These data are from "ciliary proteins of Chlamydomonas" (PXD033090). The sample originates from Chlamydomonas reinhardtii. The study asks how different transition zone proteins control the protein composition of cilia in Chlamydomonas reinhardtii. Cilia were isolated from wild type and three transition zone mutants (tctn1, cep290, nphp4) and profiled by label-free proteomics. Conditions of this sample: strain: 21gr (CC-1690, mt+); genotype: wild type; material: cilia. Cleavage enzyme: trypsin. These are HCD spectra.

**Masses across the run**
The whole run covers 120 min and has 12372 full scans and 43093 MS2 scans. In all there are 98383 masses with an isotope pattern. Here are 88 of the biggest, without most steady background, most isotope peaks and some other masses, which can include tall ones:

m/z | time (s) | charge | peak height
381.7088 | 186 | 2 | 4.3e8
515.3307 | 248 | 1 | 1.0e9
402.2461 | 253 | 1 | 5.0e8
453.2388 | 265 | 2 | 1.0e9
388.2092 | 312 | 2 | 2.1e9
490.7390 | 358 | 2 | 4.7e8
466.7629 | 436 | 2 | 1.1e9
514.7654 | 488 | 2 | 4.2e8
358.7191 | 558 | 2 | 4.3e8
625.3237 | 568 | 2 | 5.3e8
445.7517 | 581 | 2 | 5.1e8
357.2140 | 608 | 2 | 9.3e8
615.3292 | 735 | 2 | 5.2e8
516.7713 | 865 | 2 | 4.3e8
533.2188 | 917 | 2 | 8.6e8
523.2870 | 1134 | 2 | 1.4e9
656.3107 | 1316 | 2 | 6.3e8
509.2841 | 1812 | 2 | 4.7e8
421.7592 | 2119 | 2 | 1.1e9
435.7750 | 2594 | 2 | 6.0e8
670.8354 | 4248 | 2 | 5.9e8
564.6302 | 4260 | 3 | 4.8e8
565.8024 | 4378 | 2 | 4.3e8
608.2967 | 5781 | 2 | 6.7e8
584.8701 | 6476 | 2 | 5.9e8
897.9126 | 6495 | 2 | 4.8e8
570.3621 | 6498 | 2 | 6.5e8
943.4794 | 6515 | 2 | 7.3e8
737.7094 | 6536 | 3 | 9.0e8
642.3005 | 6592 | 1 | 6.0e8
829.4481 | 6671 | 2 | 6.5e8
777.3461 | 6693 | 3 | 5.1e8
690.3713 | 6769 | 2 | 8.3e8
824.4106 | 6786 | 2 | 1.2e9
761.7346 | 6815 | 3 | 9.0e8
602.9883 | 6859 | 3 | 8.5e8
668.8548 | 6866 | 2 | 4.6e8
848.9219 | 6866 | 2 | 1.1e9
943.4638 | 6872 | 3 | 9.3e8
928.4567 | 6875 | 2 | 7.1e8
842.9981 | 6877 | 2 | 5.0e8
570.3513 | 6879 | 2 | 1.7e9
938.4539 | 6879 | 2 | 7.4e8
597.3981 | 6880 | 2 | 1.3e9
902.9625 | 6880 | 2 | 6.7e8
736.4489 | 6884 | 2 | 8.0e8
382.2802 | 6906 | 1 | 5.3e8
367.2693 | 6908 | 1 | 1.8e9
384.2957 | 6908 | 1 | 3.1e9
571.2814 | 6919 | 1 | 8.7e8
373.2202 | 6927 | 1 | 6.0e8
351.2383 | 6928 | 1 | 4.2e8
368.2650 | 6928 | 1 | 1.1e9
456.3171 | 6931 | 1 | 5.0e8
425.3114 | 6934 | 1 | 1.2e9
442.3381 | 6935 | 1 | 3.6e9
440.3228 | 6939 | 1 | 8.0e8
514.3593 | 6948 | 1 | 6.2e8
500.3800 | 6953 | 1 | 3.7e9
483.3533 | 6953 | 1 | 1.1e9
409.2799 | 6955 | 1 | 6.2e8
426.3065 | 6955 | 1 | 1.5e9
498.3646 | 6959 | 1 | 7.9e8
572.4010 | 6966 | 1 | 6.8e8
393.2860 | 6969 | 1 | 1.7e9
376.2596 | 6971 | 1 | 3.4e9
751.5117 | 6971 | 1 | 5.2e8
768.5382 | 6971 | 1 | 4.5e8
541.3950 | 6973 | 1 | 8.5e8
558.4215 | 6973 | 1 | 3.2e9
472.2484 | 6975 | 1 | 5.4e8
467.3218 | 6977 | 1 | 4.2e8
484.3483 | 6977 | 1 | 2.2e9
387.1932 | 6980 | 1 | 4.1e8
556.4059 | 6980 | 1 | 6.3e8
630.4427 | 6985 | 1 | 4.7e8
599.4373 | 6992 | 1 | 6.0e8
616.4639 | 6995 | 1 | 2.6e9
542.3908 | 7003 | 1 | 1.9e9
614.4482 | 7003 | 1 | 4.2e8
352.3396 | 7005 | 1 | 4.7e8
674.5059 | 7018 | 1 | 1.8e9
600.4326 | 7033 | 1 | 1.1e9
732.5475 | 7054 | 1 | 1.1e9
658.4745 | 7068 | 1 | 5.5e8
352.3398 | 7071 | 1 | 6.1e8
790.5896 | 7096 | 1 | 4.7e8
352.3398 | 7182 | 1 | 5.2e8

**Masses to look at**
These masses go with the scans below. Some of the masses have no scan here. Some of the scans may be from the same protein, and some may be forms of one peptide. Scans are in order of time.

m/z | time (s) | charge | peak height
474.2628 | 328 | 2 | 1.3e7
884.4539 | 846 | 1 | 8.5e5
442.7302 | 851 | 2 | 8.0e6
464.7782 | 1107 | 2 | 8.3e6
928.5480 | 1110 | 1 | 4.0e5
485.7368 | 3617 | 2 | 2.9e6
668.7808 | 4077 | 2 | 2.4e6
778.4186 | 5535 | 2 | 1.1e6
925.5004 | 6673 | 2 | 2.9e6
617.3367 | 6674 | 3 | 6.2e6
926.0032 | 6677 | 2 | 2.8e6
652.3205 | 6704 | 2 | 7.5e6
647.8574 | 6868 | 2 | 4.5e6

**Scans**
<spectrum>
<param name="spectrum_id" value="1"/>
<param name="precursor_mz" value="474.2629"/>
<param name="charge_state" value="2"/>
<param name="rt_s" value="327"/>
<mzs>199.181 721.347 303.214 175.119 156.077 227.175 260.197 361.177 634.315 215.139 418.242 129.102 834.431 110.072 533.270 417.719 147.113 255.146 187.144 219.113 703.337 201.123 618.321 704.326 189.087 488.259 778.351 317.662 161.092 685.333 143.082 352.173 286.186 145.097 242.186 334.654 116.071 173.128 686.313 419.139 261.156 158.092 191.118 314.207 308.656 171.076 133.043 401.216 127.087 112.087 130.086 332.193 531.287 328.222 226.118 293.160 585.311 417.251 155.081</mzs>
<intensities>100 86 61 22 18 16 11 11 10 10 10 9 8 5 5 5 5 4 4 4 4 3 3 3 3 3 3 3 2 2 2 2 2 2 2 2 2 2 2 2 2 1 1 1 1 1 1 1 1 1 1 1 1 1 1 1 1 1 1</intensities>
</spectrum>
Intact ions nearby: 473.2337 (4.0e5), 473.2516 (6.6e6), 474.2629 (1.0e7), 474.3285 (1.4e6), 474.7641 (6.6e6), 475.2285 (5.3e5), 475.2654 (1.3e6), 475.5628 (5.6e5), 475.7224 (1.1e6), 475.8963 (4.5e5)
Proposed sequence: LISTDDKR
Assignment confidence: confident
From: Dynein-1-alpha heavy chain, flagellar inner arm I1 complex (DHC1, Q9SMH3)
Peak identities:
175.119 y1
303.214 y2
418.242 y3
533.270 y4
634.315 y5
317.662 y5++
721.347 y6
361.177 y6++
834.431 y7
417.719 y7++
227.175 b2
314.207 b3
158.092 y1-NH3
286.186 y2-NH3
401.216 y3-NH3
308.656 y5-H2O++
703.337 y6-H2O
704.326 y6-NH3
352.173 y6-H2O++
199.181 a2
161.092 ST-CO internal
171.076 ST-H2O internal
173.128 IS-CO internal
189.087 ST internal
201.123 IS internal
419.139 STDD internal
112.087 R-NH3 immonium

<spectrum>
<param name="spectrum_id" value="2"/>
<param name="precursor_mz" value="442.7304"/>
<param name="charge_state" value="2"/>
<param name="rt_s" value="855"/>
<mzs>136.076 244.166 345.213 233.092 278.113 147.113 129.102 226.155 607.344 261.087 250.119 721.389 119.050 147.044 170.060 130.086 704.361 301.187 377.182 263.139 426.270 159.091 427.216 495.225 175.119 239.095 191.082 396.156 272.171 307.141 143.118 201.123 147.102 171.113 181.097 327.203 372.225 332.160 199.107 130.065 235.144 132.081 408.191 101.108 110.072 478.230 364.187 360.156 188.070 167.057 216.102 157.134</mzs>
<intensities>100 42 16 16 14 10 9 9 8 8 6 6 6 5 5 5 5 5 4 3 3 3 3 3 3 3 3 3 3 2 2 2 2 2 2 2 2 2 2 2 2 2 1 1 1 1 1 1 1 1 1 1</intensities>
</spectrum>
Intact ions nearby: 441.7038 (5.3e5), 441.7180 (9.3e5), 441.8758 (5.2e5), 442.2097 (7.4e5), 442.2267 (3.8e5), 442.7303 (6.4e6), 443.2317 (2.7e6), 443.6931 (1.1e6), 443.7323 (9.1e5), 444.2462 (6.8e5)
Proposed sequence: YNYVTPK
Assignment confidence: confident
From: Dynein-1-alpha heavy chain, flagellar inner arm I1 complex (DHC1, Q9SMH3)
Peak identities:
147.113 y1
244.166 y2
345.213 y3
607.344 y5
721.389 y6
278.113 b2
129.102 y1-H2O
130.086 y1-NH3
226.155 y2-H2O
327.203 y3-H2O
426.270 y4-H2O
704.361 y6-NH3
261.087 b2-NH3
250.119 a2
171.113 TP-CO internal
181.097 TP-H2O internal
199.107 TP internal
201.123 VT internal
235.144 YV-CO internal
263.139 YV internal
364.187 YVT internal
377.182 NYV internal
478.230 NYVT internal
101.108 K immonium
136.076 Y immonium

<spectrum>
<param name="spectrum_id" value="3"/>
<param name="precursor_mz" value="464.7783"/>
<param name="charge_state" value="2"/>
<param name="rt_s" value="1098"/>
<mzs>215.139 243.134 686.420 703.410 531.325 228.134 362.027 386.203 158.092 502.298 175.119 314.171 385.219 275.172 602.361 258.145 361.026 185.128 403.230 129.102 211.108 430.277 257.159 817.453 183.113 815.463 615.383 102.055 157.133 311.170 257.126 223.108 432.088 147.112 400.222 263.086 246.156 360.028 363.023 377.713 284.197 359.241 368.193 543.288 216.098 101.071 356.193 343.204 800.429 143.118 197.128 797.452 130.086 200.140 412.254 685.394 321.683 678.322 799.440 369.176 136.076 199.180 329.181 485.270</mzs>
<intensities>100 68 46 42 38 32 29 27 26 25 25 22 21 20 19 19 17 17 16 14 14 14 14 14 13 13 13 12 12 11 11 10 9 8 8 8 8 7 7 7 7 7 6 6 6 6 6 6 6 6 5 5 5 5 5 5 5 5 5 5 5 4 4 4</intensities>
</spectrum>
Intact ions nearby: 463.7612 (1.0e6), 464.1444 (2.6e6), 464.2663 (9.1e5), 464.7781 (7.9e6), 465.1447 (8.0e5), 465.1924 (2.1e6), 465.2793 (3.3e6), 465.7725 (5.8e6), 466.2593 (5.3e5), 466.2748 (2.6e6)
Proposed sequence: LEALVQQK
Assignment confidence: confident
From: Dynein-1-alpha heavy chain, flagellar inner arm I1 complex (DHC1, Q9SMH3)
Peak identities:
147.112 y1
275.172 y2
403.230 y3
502.298 y4
615.383 y5
686.420 y6
815.463 y7
243.134 b2
314.171 b3
129.102 y1-H2O
130.086 y1-NH3
257.159 y2-H2O
258.145 y2-NH3
385.219 y3-H2O
386.203 y3-NH3
485.270 y4-NH3
797.452 y7-H2O
215.139 a2
157.133 AL-CO internal
185.128 AL internal
200.140 VQ-CO internal
228.134 VQ internal
257.126 QQ internal
284.197 ALV internal
356.193 VQQ internal
412.254 ALVQ internal
101.071 Q immonium
102.055 E immonium

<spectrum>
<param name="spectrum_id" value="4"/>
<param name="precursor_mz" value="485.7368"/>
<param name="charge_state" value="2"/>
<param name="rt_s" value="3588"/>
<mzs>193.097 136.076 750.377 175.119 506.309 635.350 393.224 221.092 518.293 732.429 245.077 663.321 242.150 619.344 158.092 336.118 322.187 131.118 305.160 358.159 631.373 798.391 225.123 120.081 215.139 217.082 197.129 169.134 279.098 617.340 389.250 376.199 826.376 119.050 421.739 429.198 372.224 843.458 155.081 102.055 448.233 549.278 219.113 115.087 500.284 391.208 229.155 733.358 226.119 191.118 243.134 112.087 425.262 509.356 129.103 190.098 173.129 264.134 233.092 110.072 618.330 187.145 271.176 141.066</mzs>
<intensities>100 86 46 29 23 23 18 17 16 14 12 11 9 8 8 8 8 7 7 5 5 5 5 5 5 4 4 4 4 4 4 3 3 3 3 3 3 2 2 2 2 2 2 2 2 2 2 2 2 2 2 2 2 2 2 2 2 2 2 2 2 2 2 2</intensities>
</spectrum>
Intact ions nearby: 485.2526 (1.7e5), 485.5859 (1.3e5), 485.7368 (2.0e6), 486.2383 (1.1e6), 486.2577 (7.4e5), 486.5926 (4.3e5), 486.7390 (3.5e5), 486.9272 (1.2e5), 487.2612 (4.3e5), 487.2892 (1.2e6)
Proposed sequence: GYDELAFR
Assignment confidence: confident
From: Dynein-1-alpha heavy chain, flagellar inner arm I1 complex (DHC1, Q9SMH3)
Peak identities:
175.119 y1
322.187 y2
393.224 y3
506.309 y4
635.350 y5
750.377 y6
221.092 b2
336.118 b3
158.092 y1-NH3
305.160 y2-NH3
376.199 y3-NH3
617.340 y5-H2O
618.330 y5-NH3
733.358 y6-NH3
193.097 a2
191.118 AF-CO internal
215.139 EL-CO internal
217.082 DE-CO internal
219.113 AF internal
225.123 EL-H2O internal
243.134 EL internal
245.077 DE internal
279.098 YD internal
358.159 DEL internal
429.198 DELA internal
102.055 E immonium
112.087 R-NH3 immonium
120.081 F immonium
136.076 Y immonium

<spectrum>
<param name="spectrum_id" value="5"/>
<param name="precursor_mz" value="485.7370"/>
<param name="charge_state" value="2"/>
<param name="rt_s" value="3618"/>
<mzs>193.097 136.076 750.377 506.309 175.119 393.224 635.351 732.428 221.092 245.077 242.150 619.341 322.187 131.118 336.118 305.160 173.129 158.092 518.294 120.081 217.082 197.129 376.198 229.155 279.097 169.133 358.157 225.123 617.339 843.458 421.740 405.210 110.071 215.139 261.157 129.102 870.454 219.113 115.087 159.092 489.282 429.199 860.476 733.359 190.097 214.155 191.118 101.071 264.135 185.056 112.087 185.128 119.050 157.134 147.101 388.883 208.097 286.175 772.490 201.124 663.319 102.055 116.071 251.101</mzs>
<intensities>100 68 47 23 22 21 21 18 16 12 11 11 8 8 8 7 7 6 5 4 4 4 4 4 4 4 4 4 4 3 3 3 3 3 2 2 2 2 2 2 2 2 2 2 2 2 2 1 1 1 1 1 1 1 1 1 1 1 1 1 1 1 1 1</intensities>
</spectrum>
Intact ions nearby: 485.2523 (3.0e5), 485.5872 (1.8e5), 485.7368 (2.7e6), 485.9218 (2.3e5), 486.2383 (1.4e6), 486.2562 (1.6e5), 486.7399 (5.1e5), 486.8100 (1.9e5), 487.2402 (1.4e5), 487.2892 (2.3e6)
The same precursor as scan 4. The peaks in common include scan 4's b2, b3, y1, y2, y3, y4, y5 and y6.
Proposed sequence: GYDELAFR
Assignment confidence: confident
From: Dynein-1-alpha heavy chain, flagellar inner arm I1 complex (DHC1, Q9SMH3)
Peak identities:
175.119 y1
322.187 y2
393.224 y3
506.309 y4
635.351 y5
750.377 y6
221.092 b2
336.118 b3
158.092 y1-NH3
305.160 y2-NH3
376.198 y3-NH3
489.282 y4-NH3
617.339 y5-H2O
193.097 a2
157.134 LA-CO internal
185.128 LA internal
191.118 AF-CO internal
217.082 DE-CO internal
219.113 AF internal
245.077 DE internal
251.101 YD-CO internal
279.097 YD internal
429.199 DELA internal
102.055 E immonium
112.087 R-NH3 immonium
120.081 F immonium
136.076 Y immonium

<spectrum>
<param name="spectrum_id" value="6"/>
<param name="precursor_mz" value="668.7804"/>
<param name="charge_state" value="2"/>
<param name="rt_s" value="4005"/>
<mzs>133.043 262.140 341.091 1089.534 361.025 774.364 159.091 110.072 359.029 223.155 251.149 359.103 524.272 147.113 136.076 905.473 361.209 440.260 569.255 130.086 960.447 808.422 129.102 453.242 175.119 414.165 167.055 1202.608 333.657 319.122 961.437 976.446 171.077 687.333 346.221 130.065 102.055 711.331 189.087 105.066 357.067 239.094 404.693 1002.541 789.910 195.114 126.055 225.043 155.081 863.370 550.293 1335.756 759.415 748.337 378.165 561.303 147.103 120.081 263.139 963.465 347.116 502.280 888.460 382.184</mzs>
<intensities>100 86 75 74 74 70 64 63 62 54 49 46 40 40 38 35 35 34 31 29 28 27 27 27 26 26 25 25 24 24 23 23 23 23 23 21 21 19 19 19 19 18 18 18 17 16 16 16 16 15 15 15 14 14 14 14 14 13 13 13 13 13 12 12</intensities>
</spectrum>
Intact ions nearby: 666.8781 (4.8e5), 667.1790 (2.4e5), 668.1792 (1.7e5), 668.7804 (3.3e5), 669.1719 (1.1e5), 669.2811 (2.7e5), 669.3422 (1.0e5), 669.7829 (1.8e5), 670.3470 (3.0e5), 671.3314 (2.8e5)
Proposed sequence: ESC[Carbamidomethyl]WSYYVDK
Assignment confidence: confident
From: Dynein-1-alpha heavy chain, flagellar inner arm I1 complex (DHC1, Q9SMH3)
Peak identities:
147.113 y1
262.140 y2
361.209 y3
524.272 y4
687.333 y5
774.364 y6
960.447 y7
129.102 y1-H2O
130.086 y1-NH3
359.103 b3-H2O
102.055 a1
189.087 a2
378.165 YVD internal
414.165 SYY internal
133.043 C(cam) immonium
136.076 Y immonium
159.091 W immonium

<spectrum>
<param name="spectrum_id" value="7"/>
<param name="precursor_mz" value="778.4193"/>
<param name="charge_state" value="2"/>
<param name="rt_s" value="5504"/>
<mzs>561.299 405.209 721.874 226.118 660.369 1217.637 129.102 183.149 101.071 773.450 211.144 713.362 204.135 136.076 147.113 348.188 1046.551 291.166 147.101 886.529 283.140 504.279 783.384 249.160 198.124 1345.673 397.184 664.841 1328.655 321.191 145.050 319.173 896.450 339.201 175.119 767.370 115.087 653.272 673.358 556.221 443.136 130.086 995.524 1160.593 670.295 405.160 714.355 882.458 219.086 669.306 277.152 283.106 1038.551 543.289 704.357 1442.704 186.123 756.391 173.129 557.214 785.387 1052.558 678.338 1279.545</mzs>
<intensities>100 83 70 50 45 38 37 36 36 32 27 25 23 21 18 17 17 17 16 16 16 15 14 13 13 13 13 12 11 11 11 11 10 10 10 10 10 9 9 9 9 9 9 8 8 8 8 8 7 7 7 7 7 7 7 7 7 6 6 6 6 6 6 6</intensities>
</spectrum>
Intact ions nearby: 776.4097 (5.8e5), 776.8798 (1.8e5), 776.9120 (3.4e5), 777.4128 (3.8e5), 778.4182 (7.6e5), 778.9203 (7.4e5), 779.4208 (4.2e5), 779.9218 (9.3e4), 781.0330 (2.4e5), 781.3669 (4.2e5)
Proposed sequence: LPQGNC[Carbamidomethyl]LLVGVGGSGK
Assignment confidence: confident
From: Dynein-1-alpha heavy chain, flagellar inner arm I1 complex (DHC1, Q9SMH3)
Peak identities:
147.113 y1
204.135 y2
291.166 y3
348.188 y4
405.209 y5
504.279 y6
561.299 y7
660.369 y8
773.450 y9
886.529 y10
1046.551 y11
1160.593 y12
1217.637 y13
1345.673 y14
673.358 y14++
721.874 y15++
211.144 b2
339.201 b3
670.295 b6
783.384 b7
896.450 b8
995.524 b9
1052.558 b10
129.102 y1-H2O
130.086 y1-NH3
186.123 y2-H2O
543.289 y7-H2O
1328.655 y14-NH3
664.841 y14-NH3++
713.362 y15-NH3++
321.191 b3-H2O
653.272 b6-NH3
183.149 a2
198.124 PQ-CO internal
226.118 PQ internal
283.140 PQG internal
397.184 PQGN internal
557.214 PQGNC[Carbamidomethyl] internal
101.071 Q immonium

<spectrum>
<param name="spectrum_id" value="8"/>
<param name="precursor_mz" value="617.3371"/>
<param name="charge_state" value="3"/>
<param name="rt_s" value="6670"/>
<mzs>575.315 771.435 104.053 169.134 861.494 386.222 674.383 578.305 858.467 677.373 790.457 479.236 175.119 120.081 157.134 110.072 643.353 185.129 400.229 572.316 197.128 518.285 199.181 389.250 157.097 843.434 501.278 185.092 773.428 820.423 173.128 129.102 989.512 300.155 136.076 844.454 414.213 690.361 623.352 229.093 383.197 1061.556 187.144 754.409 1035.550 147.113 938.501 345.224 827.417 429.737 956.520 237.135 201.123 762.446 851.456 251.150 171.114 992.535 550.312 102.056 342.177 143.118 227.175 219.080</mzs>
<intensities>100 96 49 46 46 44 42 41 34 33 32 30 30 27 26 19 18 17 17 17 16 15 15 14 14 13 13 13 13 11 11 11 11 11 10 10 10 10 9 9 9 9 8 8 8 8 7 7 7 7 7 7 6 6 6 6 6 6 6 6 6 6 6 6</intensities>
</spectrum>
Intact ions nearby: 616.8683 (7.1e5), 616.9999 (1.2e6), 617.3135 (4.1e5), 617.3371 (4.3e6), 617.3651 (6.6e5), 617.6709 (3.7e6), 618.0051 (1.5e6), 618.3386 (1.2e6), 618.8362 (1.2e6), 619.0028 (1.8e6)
Proposed sequence: NNLHVVLAMSPVGETLR
Assignment confidence: confident
From: Dynein-1-alpha heavy chain, flagellar inner arm I1 complex (DHC1, Q9SMH3)
Peak identities:
175.119 y1
389.250 y3
575.315 y5
674.383 y6
771.435 y7
386.222 y7++
858.467 y8
429.737 y8++
989.512 y9
229.093 b2
342.177 b3
479.236 b4
578.305 b5
677.373 b6
790.457 b7
861.494 b8
992.535 b9
754.409 y7-NH3
773.428 b7-NH3
1061.556 b10-H2O
550.312 a5
129.102 VG-CO internal
157.097 VG internal
157.134 LA-CO internal
169.134 PV-CO internal
185.092 SP internal
185.129 LA internal
197.128 PV internal
219.080 MS internal
237.135 HV internal
251.150 LH internal
102.056 E immonium
104.053 M immonium
110.072 H immonium

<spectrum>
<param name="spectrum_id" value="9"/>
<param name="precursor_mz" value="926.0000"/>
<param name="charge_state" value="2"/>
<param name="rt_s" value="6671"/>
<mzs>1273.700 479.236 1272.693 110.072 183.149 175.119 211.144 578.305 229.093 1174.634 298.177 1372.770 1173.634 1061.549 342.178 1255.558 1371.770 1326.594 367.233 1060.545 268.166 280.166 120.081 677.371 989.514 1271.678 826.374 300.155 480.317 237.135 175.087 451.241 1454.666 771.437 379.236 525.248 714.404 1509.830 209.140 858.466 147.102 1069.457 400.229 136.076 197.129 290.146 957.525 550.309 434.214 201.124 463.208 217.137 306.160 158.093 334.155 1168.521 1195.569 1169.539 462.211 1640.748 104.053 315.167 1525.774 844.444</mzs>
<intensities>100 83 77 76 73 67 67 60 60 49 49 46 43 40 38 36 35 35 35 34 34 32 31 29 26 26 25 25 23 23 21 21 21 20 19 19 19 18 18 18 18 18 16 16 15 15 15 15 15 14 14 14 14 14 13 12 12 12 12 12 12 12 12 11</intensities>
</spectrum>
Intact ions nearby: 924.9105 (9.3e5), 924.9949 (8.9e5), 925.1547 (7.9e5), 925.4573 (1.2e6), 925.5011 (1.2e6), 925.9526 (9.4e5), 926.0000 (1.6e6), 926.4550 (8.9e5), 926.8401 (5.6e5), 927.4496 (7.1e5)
Proposed sequence: NNLHVVLAMSPVGETLR as its M+1 isotope
Assignment confidence: probable
From: Dynein-1-alpha heavy chain, flagellar inner arm I1 complex (DHC1, Q9SMH3)
Peak identities:
175.119 y1
771.437 y7
858.466 y8
989.514 y9
1060.545 y10
1173.634 y11
1272.693 y12
1371.770 y13
229.093 b2
342.178 b3
479.236 b4
578.305 b5
677.371 b6
158.093 y1-NH3
462.211 b4-NH3
1061.549 b10-H2O
451.241 a4
550.309 a5
104.053 M immonium
110.072 H immonium
1174.634 y11 isotope
1273.700 y12 isotope
1372.770 y13 isotope

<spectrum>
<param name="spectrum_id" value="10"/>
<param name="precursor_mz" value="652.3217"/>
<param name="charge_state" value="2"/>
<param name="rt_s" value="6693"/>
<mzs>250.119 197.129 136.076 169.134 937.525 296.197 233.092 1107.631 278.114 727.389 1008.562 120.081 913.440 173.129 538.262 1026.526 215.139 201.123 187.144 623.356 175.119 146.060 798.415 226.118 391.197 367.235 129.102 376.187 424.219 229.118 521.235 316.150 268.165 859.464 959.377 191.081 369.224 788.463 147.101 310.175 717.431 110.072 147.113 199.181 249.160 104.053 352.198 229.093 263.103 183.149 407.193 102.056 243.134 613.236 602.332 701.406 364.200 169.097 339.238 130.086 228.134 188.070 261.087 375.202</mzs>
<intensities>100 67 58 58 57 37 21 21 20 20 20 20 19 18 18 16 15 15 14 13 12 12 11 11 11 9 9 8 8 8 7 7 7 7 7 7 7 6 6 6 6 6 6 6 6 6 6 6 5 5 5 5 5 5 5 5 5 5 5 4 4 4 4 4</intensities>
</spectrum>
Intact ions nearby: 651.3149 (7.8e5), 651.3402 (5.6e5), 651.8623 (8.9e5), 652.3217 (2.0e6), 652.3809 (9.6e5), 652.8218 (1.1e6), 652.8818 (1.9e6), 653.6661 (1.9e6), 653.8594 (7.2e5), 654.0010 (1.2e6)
Proposed sequence: NYLDFINNYK
Assignment confidence: confident
From: Dynein-1-alpha heavy chain, flagellar inner arm I1 complex (DHC1, Q9SMH3)
Peak identities:
147.113 y1
310.175 y2
424.219 y3
538.262 y4
798.415 y6
913.440 y7
1026.526 y8
278.114 b2
391.197 b3
129.102 y1-H2O
130.086 y1-NH3
407.193 y3-NH3
521.235 y4-NH3
261.087 b2-NH3
250.119 a2
375.202 FIN internal
376.187 LDF internal
120.081 F immonium
136.076 Y immonium

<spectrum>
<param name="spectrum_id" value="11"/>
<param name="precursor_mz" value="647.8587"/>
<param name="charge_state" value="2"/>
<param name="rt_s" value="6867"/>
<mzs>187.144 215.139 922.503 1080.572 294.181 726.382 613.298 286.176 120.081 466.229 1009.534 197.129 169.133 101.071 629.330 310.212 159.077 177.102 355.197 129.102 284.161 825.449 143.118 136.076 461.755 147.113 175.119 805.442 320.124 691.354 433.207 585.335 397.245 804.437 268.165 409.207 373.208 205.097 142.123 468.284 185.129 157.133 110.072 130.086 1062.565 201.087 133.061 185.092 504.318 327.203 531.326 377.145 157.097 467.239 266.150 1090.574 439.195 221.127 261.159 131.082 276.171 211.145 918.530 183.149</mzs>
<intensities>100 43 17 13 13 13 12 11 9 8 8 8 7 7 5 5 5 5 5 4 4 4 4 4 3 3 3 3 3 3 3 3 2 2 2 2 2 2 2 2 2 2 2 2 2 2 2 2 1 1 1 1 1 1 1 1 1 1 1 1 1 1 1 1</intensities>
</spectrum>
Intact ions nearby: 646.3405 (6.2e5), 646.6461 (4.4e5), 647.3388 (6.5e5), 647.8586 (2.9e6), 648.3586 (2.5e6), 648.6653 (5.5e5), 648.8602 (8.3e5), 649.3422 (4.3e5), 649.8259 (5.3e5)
Proposed sequence: TLASPVLFGDFK
Assignment confidence: confident
From: Dynein-1-alpha heavy chain, flagellar inner arm I1 complex (DHC1, Q9SMH3)
Peak identities:
147.113 y1
294.181 y2
409.207 y3
466.229 y4
613.298 y5
726.382 y6
825.449 y7
922.503 y8
461.755 y8++
1009.534 y9
1080.572 y10
215.139 b2
286.176 b3
373.208 b4
129.102 y1-H2O
130.086 y1-NH3
276.171 y2-H2O
1062.565 y10-H2O
197.129 b2-H2O
268.165 b3-H2O
355.197 b4-H2O
187.144 a2
131.082 AS-CO internal
157.097 SP-CO internal
157.133 LA-CO internal
159.077 AS internal
177.102 FG-CO internal
185.092 SP internal
185.129 LA internal
205.097 FG internal
261.159 LF internal
266.150 SPV-H2O internal
284.161 SPV internal
310.212 PVL internal
320.124 FGD internal
397.245 SPVL internal
433.207 LFGD internal
629.330 PVLFGD internal
120.081 F immonium

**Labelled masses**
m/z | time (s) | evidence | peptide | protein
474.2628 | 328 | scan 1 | LISTDDKR | DHC1
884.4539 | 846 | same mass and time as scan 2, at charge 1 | YNYVTPK | DHC1
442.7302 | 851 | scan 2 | YNYVTPK | DHC1
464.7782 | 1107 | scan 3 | LEALVQQK | DHC1
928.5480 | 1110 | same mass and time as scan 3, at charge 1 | LEALVQQK | DHC1
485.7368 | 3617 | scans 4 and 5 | GYDELAFR | DHC1
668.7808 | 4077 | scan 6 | ESC[Carbamidomethyl]WSYYVDK | DHC1
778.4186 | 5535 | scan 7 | LPQGNC[Carbamidomethyl]LLVGVGGSGK | DHC1
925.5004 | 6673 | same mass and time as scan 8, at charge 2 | NNLHVVLAMSPVGETLR | DHC1
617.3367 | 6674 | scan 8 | NNLHVVLAMSPVGETLR | DHC1
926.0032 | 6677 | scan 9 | NNLHVVLAMSPVGETLR as its M+1 isotope | DHC1
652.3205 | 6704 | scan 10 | NYLDFINNYK | DHC1
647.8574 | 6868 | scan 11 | TLASPVLFGDFK | DHC1

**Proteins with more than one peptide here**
- Scans 1, 2, 3, 4, 5, 6, 7, 8, 9, 10 and 11: 9 peptides of Dynein-1-alpha heavy chain, flagellar inner arm I1 complex (DHC1, Q9SMH3). These scans cover residues 2831-2838, 2844-2851, 2859-2870, 2936-2951, 2974-2981, 3055-3064, 3067-3083 and 3155-3171 of its 4625 residues.